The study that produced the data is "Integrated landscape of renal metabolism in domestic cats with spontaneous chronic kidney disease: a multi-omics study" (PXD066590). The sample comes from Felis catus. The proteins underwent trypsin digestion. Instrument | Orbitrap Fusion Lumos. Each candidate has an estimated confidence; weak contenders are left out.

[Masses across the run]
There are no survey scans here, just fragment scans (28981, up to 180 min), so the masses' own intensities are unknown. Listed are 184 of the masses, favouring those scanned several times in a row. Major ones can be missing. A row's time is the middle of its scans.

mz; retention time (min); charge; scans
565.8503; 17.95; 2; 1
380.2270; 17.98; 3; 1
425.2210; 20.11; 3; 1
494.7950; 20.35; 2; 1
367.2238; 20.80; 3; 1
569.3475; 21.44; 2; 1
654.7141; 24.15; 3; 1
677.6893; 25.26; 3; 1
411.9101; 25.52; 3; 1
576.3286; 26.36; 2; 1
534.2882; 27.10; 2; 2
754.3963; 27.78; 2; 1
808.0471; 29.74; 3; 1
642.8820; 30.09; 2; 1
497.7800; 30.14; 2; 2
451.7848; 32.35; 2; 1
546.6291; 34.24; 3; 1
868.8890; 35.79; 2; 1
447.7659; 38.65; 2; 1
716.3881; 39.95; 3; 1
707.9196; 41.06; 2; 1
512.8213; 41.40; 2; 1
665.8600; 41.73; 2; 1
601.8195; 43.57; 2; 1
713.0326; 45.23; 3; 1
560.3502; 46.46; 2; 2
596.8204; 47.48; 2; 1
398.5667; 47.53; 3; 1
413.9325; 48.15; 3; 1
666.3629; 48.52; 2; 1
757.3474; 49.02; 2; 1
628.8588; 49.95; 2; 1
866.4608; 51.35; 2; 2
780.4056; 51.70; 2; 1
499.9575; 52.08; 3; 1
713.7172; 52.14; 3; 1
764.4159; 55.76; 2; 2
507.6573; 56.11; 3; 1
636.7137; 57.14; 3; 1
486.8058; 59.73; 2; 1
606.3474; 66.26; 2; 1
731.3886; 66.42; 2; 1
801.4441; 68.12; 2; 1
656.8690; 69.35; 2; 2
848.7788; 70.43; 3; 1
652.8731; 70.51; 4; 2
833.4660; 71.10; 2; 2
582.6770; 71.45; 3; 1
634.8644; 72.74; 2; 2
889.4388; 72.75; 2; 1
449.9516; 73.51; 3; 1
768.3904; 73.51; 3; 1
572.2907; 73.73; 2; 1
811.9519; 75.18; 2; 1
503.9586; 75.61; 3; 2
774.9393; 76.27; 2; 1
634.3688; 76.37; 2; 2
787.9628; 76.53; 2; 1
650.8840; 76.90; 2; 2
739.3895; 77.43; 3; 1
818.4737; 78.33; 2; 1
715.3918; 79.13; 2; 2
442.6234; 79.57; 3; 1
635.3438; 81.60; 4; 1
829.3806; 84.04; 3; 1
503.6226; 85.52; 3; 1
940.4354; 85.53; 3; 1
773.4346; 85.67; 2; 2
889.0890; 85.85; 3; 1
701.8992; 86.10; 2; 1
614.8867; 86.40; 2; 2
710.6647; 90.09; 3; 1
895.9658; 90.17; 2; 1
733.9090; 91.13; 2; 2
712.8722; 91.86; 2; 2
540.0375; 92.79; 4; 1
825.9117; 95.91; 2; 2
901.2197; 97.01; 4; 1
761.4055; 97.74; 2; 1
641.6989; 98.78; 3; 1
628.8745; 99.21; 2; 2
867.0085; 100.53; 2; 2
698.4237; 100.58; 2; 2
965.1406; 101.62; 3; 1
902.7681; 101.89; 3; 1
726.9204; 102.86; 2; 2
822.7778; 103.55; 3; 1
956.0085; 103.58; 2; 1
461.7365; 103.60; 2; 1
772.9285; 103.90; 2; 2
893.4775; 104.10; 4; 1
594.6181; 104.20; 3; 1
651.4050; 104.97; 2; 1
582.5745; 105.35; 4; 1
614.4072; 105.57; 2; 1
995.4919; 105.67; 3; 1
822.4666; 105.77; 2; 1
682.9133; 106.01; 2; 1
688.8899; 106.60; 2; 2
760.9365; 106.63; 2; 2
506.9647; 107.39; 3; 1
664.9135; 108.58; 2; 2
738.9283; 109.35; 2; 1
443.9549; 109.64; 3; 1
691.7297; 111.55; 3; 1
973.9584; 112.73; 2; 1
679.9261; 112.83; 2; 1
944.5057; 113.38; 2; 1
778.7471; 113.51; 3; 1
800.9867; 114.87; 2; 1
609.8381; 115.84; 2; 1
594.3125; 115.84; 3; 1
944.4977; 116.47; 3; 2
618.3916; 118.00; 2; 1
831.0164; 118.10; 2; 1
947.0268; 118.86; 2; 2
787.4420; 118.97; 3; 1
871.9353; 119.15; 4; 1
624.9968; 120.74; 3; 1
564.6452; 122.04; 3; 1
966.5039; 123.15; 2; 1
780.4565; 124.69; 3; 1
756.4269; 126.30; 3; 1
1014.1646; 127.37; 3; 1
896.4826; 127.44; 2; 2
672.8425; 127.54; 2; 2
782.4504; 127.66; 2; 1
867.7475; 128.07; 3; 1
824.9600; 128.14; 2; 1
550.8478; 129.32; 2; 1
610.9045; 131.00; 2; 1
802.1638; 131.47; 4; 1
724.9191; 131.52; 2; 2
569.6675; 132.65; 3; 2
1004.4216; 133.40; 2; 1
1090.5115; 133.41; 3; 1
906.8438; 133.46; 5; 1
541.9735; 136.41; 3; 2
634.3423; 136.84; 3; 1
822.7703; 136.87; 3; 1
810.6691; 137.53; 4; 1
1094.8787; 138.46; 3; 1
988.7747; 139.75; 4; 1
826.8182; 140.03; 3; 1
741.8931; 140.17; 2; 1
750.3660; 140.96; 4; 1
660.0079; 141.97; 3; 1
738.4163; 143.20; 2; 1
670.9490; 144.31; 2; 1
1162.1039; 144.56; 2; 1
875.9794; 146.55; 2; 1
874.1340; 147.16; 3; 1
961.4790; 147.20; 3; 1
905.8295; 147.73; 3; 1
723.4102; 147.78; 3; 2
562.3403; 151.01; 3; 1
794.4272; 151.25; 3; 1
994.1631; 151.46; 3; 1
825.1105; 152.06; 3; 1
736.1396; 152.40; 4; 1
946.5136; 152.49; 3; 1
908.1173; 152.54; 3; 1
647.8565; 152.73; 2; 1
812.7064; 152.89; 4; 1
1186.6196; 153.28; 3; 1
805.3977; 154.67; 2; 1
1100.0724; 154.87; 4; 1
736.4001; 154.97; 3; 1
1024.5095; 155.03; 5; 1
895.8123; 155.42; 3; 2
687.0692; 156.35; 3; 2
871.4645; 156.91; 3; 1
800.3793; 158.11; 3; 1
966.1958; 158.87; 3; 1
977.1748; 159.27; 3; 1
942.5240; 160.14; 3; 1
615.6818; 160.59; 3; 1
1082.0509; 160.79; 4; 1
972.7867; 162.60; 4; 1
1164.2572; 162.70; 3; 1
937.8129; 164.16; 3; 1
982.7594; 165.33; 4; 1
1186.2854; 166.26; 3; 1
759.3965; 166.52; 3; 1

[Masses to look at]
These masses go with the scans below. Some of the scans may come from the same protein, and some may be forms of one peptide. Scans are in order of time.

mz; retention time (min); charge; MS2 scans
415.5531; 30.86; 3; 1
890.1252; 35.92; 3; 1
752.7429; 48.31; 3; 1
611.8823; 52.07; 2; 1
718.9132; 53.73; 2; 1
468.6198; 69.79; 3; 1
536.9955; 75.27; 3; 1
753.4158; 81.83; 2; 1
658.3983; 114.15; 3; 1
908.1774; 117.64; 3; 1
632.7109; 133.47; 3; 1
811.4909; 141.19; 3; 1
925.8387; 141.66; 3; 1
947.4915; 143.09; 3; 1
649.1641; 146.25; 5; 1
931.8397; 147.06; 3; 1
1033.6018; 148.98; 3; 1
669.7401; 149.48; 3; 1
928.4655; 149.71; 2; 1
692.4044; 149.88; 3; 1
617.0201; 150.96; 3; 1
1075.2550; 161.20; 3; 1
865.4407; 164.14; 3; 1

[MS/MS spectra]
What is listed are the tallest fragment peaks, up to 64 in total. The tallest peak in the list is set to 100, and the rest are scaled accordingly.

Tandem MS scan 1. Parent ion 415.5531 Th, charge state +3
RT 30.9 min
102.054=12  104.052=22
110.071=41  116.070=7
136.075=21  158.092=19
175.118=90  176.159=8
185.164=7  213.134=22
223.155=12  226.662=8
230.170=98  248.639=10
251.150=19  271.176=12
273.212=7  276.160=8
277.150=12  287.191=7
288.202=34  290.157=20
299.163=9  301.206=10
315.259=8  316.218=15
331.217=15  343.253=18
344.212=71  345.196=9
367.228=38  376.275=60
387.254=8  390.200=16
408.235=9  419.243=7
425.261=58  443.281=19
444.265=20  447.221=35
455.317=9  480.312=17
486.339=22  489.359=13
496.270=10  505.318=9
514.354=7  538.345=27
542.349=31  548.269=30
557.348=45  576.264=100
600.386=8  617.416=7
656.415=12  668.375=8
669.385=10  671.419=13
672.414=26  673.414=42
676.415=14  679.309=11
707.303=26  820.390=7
ID: (tmt)-C(cam)GEMLHIR (very high)
From: Aquaporin-3 (AQP3, A0ABI7XE35)
Peak labels: y1 (175.118), y2 (288.202), y3 (425.261), y3++ (213.134), y4 (538.345), y5 (669.385), b1 (390.200), b2 (447.221), b3 (576.264), b4 (707.303), b5 (820.390), y1-NH3 (158.092), y2-NH3 (271.176), y3-NH3 (408.235), a3 (548.269), a4 (679.309), imm E (102.054), imm M (104.052), imm H (110.071), whole tag (230.170)

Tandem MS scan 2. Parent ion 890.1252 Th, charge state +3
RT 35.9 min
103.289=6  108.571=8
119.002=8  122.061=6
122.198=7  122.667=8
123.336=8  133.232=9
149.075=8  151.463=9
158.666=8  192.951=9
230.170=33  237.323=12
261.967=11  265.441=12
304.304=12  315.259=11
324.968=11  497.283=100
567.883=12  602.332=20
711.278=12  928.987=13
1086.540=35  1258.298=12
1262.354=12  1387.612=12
ID: (tmt)-LSGDK(tmt)PPGATGSSQDAEDPAGPR (low)
From: WH2 domain-containing protein (A0ABI7XFK7), if the peptide is right
Peak labels: y5 (497.283), y14 (1387.612), b4 (602.332), b15++ (928.987), b18++ (1086.540), a1 (315.259), whole tag (230.170)

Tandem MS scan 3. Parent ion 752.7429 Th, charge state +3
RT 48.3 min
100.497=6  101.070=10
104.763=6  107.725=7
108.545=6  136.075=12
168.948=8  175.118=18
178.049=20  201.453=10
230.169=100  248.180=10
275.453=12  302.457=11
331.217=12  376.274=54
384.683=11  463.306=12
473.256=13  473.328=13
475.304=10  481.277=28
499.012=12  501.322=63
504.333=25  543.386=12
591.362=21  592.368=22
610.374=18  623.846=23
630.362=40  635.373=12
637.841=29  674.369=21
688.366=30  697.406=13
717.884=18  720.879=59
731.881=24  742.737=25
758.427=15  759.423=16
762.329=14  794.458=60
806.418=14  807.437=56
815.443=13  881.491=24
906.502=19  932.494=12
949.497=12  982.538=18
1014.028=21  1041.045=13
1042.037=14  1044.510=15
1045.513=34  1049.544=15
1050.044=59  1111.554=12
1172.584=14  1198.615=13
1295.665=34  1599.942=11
ID: (tmt)-ENMK(tmt)PSETSPSFSK(tmt) (very high)
From: Sm domain-containing protein (ATXN2, A0ABI8ABW1)
Peak labels: y1 (376.274), y2 (463.306), y3 (610.374), y4 (697.406), y5 (794.458), y6 (881.491), y7 (982.538), y9 (1198.615), y10 (1295.665), y13++ (949.497), b2 (473.256), b4++ (481.277), b7++ (637.841), b8++ (688.366), b9++ (731.881), y3-H2O (592.368), a1 (331.217), whole tag (230.169)

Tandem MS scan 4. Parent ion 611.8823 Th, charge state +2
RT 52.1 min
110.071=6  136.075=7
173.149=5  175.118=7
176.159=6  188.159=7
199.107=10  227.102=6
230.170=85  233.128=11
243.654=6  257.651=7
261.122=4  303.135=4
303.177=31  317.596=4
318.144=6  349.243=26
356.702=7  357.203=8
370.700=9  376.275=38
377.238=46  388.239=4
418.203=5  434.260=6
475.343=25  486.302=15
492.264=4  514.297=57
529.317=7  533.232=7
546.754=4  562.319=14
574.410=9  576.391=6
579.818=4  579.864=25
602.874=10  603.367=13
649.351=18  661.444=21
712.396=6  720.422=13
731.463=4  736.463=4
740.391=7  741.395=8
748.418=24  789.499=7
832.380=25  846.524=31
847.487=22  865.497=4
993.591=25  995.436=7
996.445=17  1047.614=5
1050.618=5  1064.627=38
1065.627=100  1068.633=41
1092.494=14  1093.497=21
ID: (tmt)-FGQSVVK(tmt) (very high)
From: Dipeptidase (DPEP1, A0ABI7VQ74)
Peak labels: y1 (376.275), y2 (475.343), y3 (574.410), y4 (661.444), y5 (789.499), y6 (846.524), b1 (377.238), b2 (434.260), b3 (562.319), b4 (649.351), b5 (748.418), b6 (847.487), a1 (349.243), a5 (720.422), precursor-H2O++ (602.874), precursor-NH3++ (603.367), whole tag (230.170)

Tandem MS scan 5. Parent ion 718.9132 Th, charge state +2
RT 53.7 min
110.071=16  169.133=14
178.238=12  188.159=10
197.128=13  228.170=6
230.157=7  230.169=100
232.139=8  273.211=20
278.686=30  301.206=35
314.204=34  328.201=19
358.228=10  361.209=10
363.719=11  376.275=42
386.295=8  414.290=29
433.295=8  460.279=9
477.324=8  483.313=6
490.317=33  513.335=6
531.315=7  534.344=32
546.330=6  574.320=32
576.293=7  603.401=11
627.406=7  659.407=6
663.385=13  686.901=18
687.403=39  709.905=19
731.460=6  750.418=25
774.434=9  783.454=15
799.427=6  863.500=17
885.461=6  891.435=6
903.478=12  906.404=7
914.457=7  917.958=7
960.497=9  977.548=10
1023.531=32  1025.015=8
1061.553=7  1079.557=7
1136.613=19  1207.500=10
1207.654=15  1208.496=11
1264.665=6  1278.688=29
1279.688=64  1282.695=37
ID: (tmt)-AIC(cam)ISEGTK(tmt) (very high)
From: Aminoacyl-transfer RNA synthetases class-II family profile domain-containing protein (DARS2, A0ABI7WC23)
Peak labels: y1 (376.275), y2 (477.324), y3 (534.344), y4 (663.385), y5 (750.418), y6 (863.500), y7 (1023.531), y8 (1136.613), b1 (301.206), b2 (414.290), b3 (574.320), b4 (687.403), b5 (774.434), b6 (903.478), b7 (960.497), b8 (1061.553), b6-H2O (885.461), a1 (273.211), a2 (386.295), a3 (546.330), a4 (659.407), precursor-H2O++ (709.905), whole tag (230.169)

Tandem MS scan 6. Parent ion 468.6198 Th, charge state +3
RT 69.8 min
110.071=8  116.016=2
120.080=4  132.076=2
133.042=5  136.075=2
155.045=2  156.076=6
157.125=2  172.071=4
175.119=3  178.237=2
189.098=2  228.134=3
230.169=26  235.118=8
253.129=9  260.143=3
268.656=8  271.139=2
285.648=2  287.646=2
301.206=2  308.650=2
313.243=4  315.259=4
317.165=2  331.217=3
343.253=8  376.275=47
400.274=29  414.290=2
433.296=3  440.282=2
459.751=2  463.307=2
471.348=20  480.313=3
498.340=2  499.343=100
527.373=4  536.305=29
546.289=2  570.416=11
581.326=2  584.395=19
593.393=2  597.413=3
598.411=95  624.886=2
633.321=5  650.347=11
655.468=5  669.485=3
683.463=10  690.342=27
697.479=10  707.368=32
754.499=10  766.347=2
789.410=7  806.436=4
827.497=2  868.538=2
ID: (tmt)-IGVVVGNC(cam)K(tmt) (very high)
From: Peroxisomal bifunctional enzyme (EHHADH, A0ABI8A615)
Peak labels: y1 (376.275), y2 (536.305), y2++ (268.656), y3 (650.347), y4 (707.368), y5 (806.436), b1 (343.253), b2 (400.274), b3 (499.343), b4 (598.411), b5 (697.479), b6 (754.499), b7 (868.538), y2-NH3++ (260.143), y3-NH3 (633.321), y3-NH3++ (317.165), y4-NH3 (690.342), y5-NH3 (789.410), a1 (315.259), a3 (471.348), a4 (570.416), a5 (669.485), int GN (172.071), int VGN (271.139), imm C(cam) (133.042), whole tag (230.169)

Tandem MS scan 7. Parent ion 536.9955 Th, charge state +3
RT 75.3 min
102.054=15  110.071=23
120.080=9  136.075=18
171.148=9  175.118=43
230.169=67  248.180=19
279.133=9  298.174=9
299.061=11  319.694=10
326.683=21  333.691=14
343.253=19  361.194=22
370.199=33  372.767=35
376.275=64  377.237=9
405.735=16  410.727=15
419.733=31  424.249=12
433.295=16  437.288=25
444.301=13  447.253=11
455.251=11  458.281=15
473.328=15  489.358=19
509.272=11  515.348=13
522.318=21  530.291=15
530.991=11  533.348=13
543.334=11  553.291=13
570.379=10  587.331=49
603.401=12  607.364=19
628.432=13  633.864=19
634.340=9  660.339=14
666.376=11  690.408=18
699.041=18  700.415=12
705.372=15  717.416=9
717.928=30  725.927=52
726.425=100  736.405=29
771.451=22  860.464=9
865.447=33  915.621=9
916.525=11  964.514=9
ID: (tmt)-LTYEEVLK(tmt)R (very high)
From: Inter-alpha-trypsin inhibitor heavy chain H1 (ITIH1, A0ABI8AD18)
Peak labels: y1 (175.118), y4++ (372.767), y5++ (437.288), y8++ (633.864), b1 (343.253), b2 (444.301), b3 (607.364), b4 (736.405), b5 (865.447), b6 (964.514), b8++ (717.928), y2-NH3 (515.348), y3-NH3 (628.432), precursor-H2O+++ (530.991), imm E (102.054), imm Y (136.075), whole tag (230.169)

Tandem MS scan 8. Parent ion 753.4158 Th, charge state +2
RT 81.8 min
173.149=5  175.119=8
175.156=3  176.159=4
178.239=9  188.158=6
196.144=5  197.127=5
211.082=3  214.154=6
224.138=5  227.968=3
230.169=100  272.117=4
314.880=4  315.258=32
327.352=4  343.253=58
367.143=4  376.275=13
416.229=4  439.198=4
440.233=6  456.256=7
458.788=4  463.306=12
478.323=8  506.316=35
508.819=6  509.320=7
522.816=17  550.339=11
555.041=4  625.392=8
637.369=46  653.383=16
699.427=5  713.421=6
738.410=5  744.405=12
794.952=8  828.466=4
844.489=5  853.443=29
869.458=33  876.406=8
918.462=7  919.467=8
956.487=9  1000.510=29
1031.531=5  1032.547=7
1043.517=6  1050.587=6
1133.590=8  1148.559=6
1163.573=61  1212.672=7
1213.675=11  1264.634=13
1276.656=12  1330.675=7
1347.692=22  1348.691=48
ID: (tmt)-IYFTDSSSK(tmt) (very high)
From: Adipocyte plasma membrane-associated protein (APMAP, A0ABI7VY13)
Peak labels: y1 (376.275), y2 (463.306), y3 (550.339), y4 (637.369), y6 (853.443), y7 (1000.510), y8 (1163.573), b1 (343.253), b2 (506.316), b3 (653.383), b5 (869.458), b6 (956.487), b7 (1043.517), a1 (315.258), a2 (478.323), a3 (625.392), precursor-H2O++ (744.405), whole tag (230.169)

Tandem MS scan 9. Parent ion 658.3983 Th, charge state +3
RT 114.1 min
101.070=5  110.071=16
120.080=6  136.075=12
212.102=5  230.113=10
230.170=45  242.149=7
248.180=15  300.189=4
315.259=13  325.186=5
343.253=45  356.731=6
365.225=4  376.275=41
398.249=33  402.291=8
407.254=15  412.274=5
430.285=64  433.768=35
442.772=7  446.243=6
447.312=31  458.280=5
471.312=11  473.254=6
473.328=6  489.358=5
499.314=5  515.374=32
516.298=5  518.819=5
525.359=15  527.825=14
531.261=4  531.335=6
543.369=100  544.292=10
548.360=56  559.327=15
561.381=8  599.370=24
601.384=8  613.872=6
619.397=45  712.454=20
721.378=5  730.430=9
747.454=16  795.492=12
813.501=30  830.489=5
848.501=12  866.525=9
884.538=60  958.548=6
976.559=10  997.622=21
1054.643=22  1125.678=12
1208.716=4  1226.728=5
ID: (tmt)-IQQLTALGATQATAK(tmt) (very high)
From: Prefoldin subunit 5 (PFDN5, A0ABI7ZA29)
Peak labels: y1 (376.275), y2 (447.312), y3 (548.360), y4 (619.397), y5 (747.454), y6 (848.501), y8 (976.559), b1 (343.253), b2 (471.312), b3 (599.370), b4 (712.454), b5 (813.501), b6 (884.538), b7 (997.622), b8 (1054.643), b9 (1125.678), b10 (1226.728), y2-NH3 (430.285), y3-NH3 (531.335), y4-H2O (601.384), y5-NH3 (730.430), y5-H2O++ (365.225), y6-H2O (830.489), y8-H2O (958.548), b5-H2O (795.492), b6-H2O (866.525), b10-H2O (1208.716), a1 (315.259), int TQ-H2O (212.102), int TQ (230.113), int QL (242.149), imm Q (101.070), whole tag (230.170)

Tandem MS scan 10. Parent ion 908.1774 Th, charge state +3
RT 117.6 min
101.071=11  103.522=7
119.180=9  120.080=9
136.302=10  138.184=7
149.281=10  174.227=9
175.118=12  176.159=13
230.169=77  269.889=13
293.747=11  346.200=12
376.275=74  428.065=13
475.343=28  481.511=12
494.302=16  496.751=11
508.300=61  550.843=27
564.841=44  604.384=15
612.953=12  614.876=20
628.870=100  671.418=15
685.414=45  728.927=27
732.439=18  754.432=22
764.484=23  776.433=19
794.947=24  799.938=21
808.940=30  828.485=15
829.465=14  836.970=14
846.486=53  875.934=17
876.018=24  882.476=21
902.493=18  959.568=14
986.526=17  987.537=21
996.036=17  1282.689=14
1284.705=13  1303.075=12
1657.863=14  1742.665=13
ID: (tmt)-GK(tmt)ENQLQLSC(cam)FINQEVK(tmt) (very high)
From: Ubiquitin carboxyl-terminal hydrolase (USP14, A0ABI7WMJ3)
Peak labels: y1 (376.275), y2 (475.343), y3 (604.384), y4 (732.439), y5 (846.486), y6 (959.568), b5++ (508.300), b6++ (564.841), b7++ (628.870), b8++ (685.414), b9++ (728.927), b10++ (808.940), b11++ (882.476), b13++ (996.036), y5-NH3 (829.465), b10-H2O++ (799.938), precursor-NH3+++ (902.493), imm Q (101.071), imm F (120.080), whole tag (230.169)

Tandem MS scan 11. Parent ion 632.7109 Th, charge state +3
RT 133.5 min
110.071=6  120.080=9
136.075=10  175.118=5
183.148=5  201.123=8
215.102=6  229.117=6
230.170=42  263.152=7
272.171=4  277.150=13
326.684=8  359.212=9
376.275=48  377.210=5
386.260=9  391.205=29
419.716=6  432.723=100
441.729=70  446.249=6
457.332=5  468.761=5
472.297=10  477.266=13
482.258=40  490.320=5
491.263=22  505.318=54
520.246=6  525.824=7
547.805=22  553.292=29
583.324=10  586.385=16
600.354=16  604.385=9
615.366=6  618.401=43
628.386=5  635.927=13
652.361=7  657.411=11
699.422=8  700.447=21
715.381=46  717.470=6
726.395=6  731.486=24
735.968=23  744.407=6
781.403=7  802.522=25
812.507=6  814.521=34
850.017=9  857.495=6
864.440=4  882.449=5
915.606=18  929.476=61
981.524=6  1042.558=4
ID: (tmt)-EGHVETVLALLEK(tmt) (very high)
From: Ankyrin 1 (ANK1, A0ABI8A0S6)
Peak labels: y1 (376.275), y2 (505.318), y3 (618.401), y4 (731.486), y5 (802.522), y6 (915.606), b1 (359.212), b3 (553.292), b3++ (277.150), b4 (652.361), b4++ (326.684), b5 (781.403), b5++ (391.205), b6 (882.449), b6++ (441.729), b7 (981.524), b7++ (491.263), b8++ (547.805), b9++ (583.324), b6-H2O (864.440), b6-H2O++ (432.723), b7-H2O++ (482.258), int TV (201.123), int VE (229.117), imm H (110.071), whole tag (230.170)

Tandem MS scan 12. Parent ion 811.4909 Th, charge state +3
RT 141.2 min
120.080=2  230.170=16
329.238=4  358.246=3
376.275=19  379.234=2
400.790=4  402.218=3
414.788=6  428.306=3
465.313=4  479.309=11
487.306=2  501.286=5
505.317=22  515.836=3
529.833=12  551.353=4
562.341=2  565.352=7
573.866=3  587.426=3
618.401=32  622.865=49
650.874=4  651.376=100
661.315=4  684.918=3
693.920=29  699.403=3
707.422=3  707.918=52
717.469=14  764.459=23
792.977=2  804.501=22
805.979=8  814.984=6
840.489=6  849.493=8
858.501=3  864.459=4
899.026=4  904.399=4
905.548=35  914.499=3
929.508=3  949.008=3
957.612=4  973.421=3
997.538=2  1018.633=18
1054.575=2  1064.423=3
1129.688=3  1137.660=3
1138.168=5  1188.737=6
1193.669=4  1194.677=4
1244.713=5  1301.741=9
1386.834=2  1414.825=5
ID: (tmt)-K(tmt)QLETADGIITSVLEK(tmt) (very high)
From: Peroxisomal bifunctional enzyme (EHHADH, A0ABI8A615)
Peak labels: y1 (376.275), y2 (505.317), y3 (618.401), y4 (717.469), y5 (804.501), y6 (905.548), y7 (1018.633), y9 (1188.737), b1 (587.426), b2++ (358.246), b3++ (414.788), b4 (957.612), b4++ (479.309), b5++ (529.833), b6 (1129.688), b6++ (565.352), b7 (1244.713), b7++ (622.865), b8 (1301.741), b8++ (651.376), b9 (1414.825), b9++ (707.918), b10++ (764.459), b11++ (814.984), b12++ (858.501), y2-H2O (487.306), b9-NH3++ (699.403), b11-H2O++ (805.979), b12-H2O++ (849.493), b13-H2O++ (899.026), a9 (1386.834), whole tag (230.170)

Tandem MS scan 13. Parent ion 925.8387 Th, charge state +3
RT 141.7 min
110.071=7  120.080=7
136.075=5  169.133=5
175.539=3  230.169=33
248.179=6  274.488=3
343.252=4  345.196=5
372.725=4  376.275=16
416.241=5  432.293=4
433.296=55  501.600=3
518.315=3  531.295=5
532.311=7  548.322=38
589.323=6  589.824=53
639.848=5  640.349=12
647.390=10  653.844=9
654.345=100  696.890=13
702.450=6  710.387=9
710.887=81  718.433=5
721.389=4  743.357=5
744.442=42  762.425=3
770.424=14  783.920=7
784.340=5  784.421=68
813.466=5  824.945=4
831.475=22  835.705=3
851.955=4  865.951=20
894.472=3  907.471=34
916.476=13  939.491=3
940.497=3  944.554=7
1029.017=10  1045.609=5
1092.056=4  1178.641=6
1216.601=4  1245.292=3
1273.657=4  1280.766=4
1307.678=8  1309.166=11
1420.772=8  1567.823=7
ID: (tmt)-DK(tmt)PTYDEIFYTLSPVN(deam)GK(tmt) (very high)
From: EH domain-containing protein 1 (MAP4K2, A0ABI8AQW1)
Peak labels: y1 (376.275), y2 (433.296), y3 (548.322), y4 (647.390), y5 (744.442), y5++ (372.725), y6 (831.475), y6++ (416.241), y7 (944.554), y8 (1045.609), b1 (345.196), b2 (702.450), b5++ (532.311), b6 (1178.641), b6++ (589.824), b7 (1307.678), b7++ (654.345), b8 (1420.772), b8++ (710.887), b9 (1567.823), b9++ (784.421), b10++ (865.951), b11++ (916.476), y3-NH3 (531.295), y6-H2O (813.466), y16-NH3++ (1029.017), b11-H2O++ (907.471), imm F (120.080), imm Y (136.075), whole tag (230.169)

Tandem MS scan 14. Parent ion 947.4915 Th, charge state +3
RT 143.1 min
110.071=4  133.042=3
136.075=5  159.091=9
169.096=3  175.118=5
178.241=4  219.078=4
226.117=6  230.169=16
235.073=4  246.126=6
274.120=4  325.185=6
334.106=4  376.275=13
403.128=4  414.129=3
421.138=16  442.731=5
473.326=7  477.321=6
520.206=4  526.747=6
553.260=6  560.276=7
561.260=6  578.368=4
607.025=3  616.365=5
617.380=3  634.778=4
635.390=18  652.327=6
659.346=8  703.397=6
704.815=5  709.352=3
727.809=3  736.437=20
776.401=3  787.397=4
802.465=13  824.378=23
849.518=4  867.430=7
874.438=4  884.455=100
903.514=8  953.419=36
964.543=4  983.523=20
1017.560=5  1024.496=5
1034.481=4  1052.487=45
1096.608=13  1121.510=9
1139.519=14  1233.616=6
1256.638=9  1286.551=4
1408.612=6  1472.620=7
ID: (tmt)-LLC(cam)SVTGGTDQAQWEDITGTTK(tmt) picked at isotope +1 (very high)
From: Ankyrin 1 (ANK1, A0ABI8A0S6)
Peak labels: y1 (376.275), y2 (477.321), y3 (578.368), y4 (635.390), y5 (736.437), y6 (849.518), y7 (964.543), b3 (616.365), b4 (703.397), b5 (802.465), b6 (903.514), b8 (1017.560), b10 (1233.616), y4-H2O (617.380), imm C(cam) (133.042), imm W (159.091), whole tag (230.169)

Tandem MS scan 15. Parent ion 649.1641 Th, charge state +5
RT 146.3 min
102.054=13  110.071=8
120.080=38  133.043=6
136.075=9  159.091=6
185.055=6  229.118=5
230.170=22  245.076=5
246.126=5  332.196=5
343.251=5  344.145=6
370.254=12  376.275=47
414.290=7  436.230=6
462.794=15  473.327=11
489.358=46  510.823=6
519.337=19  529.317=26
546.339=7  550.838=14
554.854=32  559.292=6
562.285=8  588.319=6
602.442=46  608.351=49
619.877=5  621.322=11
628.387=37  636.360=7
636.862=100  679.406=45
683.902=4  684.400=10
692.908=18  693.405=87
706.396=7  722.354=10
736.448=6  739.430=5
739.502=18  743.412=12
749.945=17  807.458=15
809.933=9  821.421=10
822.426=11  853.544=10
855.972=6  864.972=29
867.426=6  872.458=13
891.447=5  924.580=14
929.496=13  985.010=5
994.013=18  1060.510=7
ID: (tmt)-LADVDK(tmt)DGLLDDEEFALANHLIK(tmt) (very high)
From: EH domain-containing protein 1 (MAP4K2, A0ABI8AQW1)
Peak labels: y1 (376.275), y2 (489.358), y3 (602.442), y4 (739.502), y4++ (370.254), y5 (853.544), y6 (924.580), y6++ (462.794), y7++ (519.337), y8++ (554.854), y10++ (692.908), y13++ (872.458), b1 (343.251), b2 (414.290), b3 (529.317), b4 (628.387), b5 (743.412), b6++ (550.838), b7++ (608.351), b8++ (636.862), b9++ (693.405), b10++ (749.945), b11++ (807.458), b12++ (864.972), b13++ (929.496), b14++ (994.013), y7-NH3++ (510.823), y8-NH3++ (546.339), y9-NH3++ (619.877), y10-H2O++ (683.902), b9-H2O++ (684.400), b12-H2O++ (855.972), b14-H2O++ (985.010), int LD (229.118), int DE (245.076), int FAL (332.196), int LDD (344.145), int LANH (436.230), int DK(tmt)D (588.319), imm E (102.054), imm H (110.071), imm F (120.080), whole tag (230.170)

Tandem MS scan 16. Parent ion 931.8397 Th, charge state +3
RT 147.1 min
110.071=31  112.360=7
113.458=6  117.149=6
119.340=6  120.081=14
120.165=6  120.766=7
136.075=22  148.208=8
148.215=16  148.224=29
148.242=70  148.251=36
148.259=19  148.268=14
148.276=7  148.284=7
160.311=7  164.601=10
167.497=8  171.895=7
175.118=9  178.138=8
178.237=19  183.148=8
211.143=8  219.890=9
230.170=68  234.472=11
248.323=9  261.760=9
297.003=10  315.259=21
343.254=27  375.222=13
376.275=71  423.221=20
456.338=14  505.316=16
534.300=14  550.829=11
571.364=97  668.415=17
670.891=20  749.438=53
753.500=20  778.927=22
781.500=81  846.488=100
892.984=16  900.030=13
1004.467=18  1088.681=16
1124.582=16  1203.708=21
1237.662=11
ID: (tmt)-IIDPLPPIDHSEIDYPPFEK(tmt) (very high)
From: RNA helicase (DDX42, A0ABI7X8T2)
Peak labels: y1 (376.275), y2 (505.316), y4 (749.438), y4++ (375.222), y5 (846.488), y7 (1124.582), y8 (1237.662), b1 (343.254), b2 (456.338), b3 (571.364), b4 (668.415), b5 (781.500), b8 (1088.681), b9 (1203.708), b10++ (670.891), b12++ (778.927), b14++ (892.984), a1 (315.259), a5 (753.500), int PL-CO (183.148), int PL (211.143), int DPLP (423.221), imm H (110.071), imm F (120.081), imm Y (136.075), whole tag (230.170)

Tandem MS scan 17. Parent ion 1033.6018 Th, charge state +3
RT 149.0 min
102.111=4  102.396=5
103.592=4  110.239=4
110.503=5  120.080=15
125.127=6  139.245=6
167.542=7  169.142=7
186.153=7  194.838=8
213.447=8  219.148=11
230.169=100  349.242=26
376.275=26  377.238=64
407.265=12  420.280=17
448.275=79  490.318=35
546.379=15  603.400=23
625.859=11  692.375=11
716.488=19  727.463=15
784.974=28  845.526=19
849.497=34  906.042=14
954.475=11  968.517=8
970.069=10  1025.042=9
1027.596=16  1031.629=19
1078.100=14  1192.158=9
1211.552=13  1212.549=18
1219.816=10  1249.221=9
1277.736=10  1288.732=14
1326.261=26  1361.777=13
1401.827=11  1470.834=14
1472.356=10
ID: (tmt)-FAPPLVIK(tmt)EDEIQESVEIINK(tmt) (very high)
From: Ornithine aminotransferase (OAT, A0ABI7WPF8)
Peak labels: y1 (376.275), y2 (490.318), y3 (603.400), y4 (716.488), y5 (845.526), y7 (1031.629), y9 (1288.732), y10 (1401.827), y18++ (1277.736), y19++ (1326.261), y20++ (1361.777), b1 (377.238), b2 (448.275), b9++ (727.463), b10++ (784.974), b11++ (849.497), b12++ (906.042), b13++ (970.069), b15++ (1078.100), b17++ (1192.158), a1 (349.242), a2 (420.280), precursor-H2O+++ (1027.596), int PPLV (407.265), imm F (120.080), whole tag (230.169)

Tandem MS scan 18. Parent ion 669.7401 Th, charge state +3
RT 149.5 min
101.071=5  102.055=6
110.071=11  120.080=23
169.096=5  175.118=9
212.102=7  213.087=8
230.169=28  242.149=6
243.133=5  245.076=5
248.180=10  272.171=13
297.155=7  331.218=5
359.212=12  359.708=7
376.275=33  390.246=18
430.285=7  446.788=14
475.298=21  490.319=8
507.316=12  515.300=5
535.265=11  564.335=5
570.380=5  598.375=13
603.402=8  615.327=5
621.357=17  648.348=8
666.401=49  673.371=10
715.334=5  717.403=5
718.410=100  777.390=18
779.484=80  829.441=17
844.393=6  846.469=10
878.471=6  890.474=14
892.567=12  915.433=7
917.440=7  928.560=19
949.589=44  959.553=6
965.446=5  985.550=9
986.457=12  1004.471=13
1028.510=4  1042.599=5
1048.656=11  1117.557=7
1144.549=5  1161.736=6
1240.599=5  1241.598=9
ID: (tmt)-EPPLLLGVLQPNMK(tmt) (very high)
From: Adipocyte plasma membrane-associated protein (APMAP, A0ABI7VY13)
Peak labels: y1 (376.275), y2 (507.316), y3 (621.357), y4 (718.410), y4++ (359.708), y5 (846.469), y6 (959.553), b1 (359.212), b4 (666.401), b5 (779.484), b6 (892.567), b7 (949.589), b8 (1048.656), b9 (1161.736), y5-NH3 (829.441), a1 (331.218), int PN (212.102), int LQ (242.149), imm Q (101.071), imm E (102.055), whole tag (230.169)
Probable second peptide in the scan: (tmt)-GLGTDEDSLIEIIC(cam)SR [z=3] - y1 (175.118), y4 (535.265), y5 (648.348), b5 (673.371), y6 (777.390), y7 (890.474), b7 (917.440), b8 (1004.471), b9 (1117.557)

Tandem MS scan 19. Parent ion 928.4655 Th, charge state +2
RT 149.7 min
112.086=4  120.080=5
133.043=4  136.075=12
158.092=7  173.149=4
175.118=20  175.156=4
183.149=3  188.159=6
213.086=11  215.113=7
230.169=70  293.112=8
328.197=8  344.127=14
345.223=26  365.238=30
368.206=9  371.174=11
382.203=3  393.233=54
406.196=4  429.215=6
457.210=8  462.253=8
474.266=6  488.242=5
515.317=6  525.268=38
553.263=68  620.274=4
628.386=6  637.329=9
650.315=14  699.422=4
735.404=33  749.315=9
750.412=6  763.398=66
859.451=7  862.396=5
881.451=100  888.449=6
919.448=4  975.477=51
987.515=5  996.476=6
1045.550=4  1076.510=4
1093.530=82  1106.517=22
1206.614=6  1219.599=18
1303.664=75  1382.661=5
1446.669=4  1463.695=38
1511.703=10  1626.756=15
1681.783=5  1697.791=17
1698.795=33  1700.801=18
ID: (tmt)-YC(cam)PIPDMLYELGR (very high)
From: Peroxisomal bifunctional enzyme (EHHADH, A0ABI8A615)
Peak labels: y1 (175.118), y3 (345.223), y4 (474.266), y5 (637.329), y6 (750.412), y7 (881.451), y8 (996.476), y9 (1093.530), y10 (1206.614), y11 (1303.664), y12 (1463.695), b1 (393.233), b2 (553.263), b3 (650.315), b4 (763.398), b6 (975.477), b7 (1106.517), b8 (1219.599), b9 (1382.661), b10 (1511.703), y1-NH3 (158.092), y2-NH3 (215.113), y3-NH3 (328.197), y9-NH3 (1076.510), y12-NH3 (1446.669), a1 (365.238), a2 (525.268), a4 (735.404), int PD (213.086), int YE (293.112), int PDM (344.127), int C(cam)PI (371.174), int LYE (406.196), int IPDM (457.210), int PDMLY (620.274), int PDMLYE (749.315), imm R-NH3 (112.086), imm C(cam) (133.043), imm Y (136.075), whole tag (230.169)

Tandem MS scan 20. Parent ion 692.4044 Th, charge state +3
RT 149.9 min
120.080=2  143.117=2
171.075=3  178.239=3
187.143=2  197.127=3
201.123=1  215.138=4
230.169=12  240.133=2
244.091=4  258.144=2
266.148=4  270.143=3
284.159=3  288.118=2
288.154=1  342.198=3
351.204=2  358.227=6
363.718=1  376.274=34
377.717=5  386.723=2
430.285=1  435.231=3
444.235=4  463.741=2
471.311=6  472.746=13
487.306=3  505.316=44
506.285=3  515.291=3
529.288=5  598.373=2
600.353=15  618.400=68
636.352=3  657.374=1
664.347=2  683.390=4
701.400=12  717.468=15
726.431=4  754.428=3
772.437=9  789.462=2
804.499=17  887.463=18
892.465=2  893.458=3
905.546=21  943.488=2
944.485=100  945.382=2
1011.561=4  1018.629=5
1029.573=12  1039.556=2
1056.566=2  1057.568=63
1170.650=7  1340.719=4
Against scan 12, the neutral mass is about 357.26 Da lighter. Recurring here: scan 12's y1, y2, y3, y4, y5, y6 and y7. Moved by the same mass: that scan's b4 to 600.353 (b3 here), b6 to 772.437 (b5 here), b7 to 887.463 (b6 here), b8 to 944.485 (b7 here), b9 to 1057.568 (b8 here).
ID: (tmt)-QLETADGIITSVLEK(tmt) (very high)
From: Peroxisomal bifunctional enzyme (EHHADH, A0ABI8A615)
Peak labels: y1 (376.274), y2 (505.316), y3 (618.400), y4 (717.468), y5 (804.499), y6 (905.546), y7 (1018.629), b1 (358.227), b2 (471.311), b3 (600.353), b4 (701.400), b5 (772.437), b6 (887.463), b7 (944.485), b8 (1057.568), b9 (1170.650), y2-H2O (487.306), b4-H2O (683.390), b5-H2O (754.428), b8-H2O (1039.556), b11-H2O (1340.719), a8 (1029.573), int IT-CO (187.143), int IT-H2O (197.127), int IT (215.138), int ADG (244.091), int TSV-H2O (270.143), int TAD (288.118), int TSV (288.154), int VLE (342.198), whole tag (230.169)

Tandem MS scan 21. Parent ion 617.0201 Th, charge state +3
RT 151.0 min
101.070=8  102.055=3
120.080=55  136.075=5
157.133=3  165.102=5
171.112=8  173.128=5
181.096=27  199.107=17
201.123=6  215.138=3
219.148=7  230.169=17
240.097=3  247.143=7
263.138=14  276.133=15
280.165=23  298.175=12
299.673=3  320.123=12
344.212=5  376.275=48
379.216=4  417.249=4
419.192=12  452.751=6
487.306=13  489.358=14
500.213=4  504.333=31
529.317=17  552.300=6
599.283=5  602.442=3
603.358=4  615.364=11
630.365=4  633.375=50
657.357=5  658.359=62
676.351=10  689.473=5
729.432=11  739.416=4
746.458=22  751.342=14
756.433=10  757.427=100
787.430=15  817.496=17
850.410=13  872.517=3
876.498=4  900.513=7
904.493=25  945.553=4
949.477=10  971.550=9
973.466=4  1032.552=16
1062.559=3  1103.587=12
ID: (tmt)-ALDEVFQAIEQK(tmt) (very high)
From: WH2 domain-containing protein (A0ABI7XFK7)
Peak labels: y1 (376.275), y2 (504.333), y3 (633.375), y4 (746.458), y5 (817.496), y6 (945.553), b3 (529.317), b4 (658.359), b5 (757.427), b6 (904.493), b7 (1032.552), b8 (1103.587), y2-NH3 (487.306), y3-H2O (615.364), y4-NH3 (729.432), b5-H2O (739.416), a4 (630.365), a6 (876.498), int VF-CO (219.148), int VF (247.143), int FQ (276.133), imm Q (101.070), imm E (102.055), imm F (120.080), whole tag (230.169)

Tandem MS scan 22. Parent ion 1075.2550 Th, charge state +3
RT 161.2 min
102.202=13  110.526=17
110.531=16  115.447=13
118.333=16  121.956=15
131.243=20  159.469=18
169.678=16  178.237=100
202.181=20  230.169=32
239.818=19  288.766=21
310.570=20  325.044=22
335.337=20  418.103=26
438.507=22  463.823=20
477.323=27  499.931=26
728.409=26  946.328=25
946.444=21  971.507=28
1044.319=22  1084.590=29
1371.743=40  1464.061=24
ID: (tmt)-VGDGGLWGLVNNAGISIPSAPNEWLTK(tmt) (low)
From: Retinol dehydrogenase 16 (RDH16, A0ABI7Y505), if the peptide is right
Peak labels: y2 (477.323), y10 (1371.743), b6 (728.409), b8 (971.507), b9 (1084.590), whole tag (230.169)

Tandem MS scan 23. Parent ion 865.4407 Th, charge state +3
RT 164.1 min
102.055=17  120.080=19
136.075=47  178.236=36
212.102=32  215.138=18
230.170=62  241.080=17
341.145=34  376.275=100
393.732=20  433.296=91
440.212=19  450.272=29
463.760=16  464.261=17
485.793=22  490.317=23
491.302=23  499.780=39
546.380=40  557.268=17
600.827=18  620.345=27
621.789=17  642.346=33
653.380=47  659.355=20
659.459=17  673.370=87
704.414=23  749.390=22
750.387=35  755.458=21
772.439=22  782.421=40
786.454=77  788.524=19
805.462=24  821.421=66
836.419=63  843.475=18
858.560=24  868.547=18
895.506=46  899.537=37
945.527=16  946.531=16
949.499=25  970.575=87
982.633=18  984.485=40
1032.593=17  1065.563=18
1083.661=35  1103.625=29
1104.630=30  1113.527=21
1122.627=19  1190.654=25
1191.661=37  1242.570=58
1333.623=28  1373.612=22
ID: (tmt)-YLDEAYEEMVNIIEYNK(tmt) (very high)
From: Myotubularin phosphatase domain-containing protein (MTMR9, A0ABI7WRQ5)
Peak labels: y1 (376.275), y2 (490.317), y3 (653.380), y4 (782.421), y5 (895.506), y7 (1122.627), b4 (750.387), b5 (821.421), b6 (984.485), b7 (1113.527), b8 (1242.570), b9 (1373.612), y7-H2O (1104.630), imm E (102.055), imm Y (136.075), whole tag (230.170)
Probable second peptide in the scan: (tmt)-SLQDIIAILGM(ox)DELSEEDK(tmt) [z=3] - y2 (491.302), y3 (620.345), b4 (673.370), y4 (749.390), b5 (786.454), y5 (836.419), b6 (899.537), y6 (949.499), b7 (970.575), b8 (1083.661)

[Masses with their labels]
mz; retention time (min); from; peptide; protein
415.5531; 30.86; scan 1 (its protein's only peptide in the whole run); (tmt)-C(cam)GEMLHIR; AQP3 (rests on one peptide)
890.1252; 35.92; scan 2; (tmt)-LSGDK(tmt)PPGATGSSQDAEDPAGPR (uncertain); WH2 domain-containing protein (A0ABI7XFK7), if the peptide is right
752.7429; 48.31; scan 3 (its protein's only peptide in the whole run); (tmt)-ENMK(tmt)PSETSPSFSK(tmt); ATXN2 (rests on one peptide)
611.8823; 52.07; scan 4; (tmt)-FGQSVVK(tmt); DPEP1
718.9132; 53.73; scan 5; (tmt)-AIC(cam)ISEGTK(tmt); DARS2
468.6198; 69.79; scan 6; (tmt)-IGVVVGNC(cam)K(tmt); EHHADH
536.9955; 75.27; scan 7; (tmt)-LTYEEVLK(tmt)R; ITIH1
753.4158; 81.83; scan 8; (tmt)-IYFTDSSSK(tmt); APMAP
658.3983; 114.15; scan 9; (tmt)-IQQLTALGATQATAK(tmt); PFDN5
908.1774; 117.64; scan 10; (tmt)-GK(tmt)ENQLQLSC(cam)FINQEVK(tmt); USP14
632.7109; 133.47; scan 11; (tmt)-EGHVETVLALLEK(tmt); ANK1
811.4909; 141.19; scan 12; (tmt)-K(tmt)QLETADGIITSVLEK(tmt); EHHADH
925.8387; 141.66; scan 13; (tmt)-DK(tmt)PTYDEIFYTLSPVN(deam)GK(tmt); MAP4K2
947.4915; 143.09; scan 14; (tmt)-LLC(cam)SVTGGTDQAQWEDITGTTK(tmt) picked at isotope +1; ANK1
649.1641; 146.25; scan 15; (tmt)-LADVDK(tmt)DGLLDDEEFALANHLIK(tmt); MAP4K2
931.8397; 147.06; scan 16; (tmt)-IIDPLPPIDHSEIDYPPFEK(tmt); DDX42
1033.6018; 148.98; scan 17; (tmt)-FAPPLVIK(tmt)EDEIQESVEIINK(tmt); OAT
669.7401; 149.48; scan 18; (tmt)-EPPLLLGVLQPNMK(tmt); APMAP
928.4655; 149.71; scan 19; (tmt)-YC(cam)PIPDMLYELGR; EHHADH
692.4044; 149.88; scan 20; (tmt)-QLETADGIITSVLEK(tmt); EHHADH
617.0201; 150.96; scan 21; (tmt)-ALDEVFQAIEQK(tmt); WH2 domain-containing protein (A0ABI7XFK7)
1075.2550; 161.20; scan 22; (tmt)-VGDGGLWGLVNNAGISIPSAPNEWLTK(tmt) (uncertain); RDH16, if the peptide is right
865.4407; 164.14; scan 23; (tmt)-YLDEAYEEMVNIIEYNK(tmt); MTMR9

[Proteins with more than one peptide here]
- Scans 6, 12, 19 and 20: 4 peptides of Peroxisomal bifunctional enzyme (EHHADH, A0ABI8A615). These scans cover residues 414-429, 552-560 and 641-653 of its 806 residues.
- Scans 8 and 18: 2 peptides of Adipocyte plasma membrane-associated protein (APMAP, A0ABI7VY13). These scans cover residues 145-158 and 283-291 of its 487 residues.
- Scans 11 and 14: 2 peptides of Ankyrin 1 (ANK1, A0ABI8A0S6). These scans cover residues 546-558 and 1212-1233 of its 1947 residues.
- Scans 13 and 15: 2 peptides of EH domain-containing protein 1 (MAP4K2, A0ABI8AQW1). These scans cover residues 458-475 and 501-523 of its 548 residues.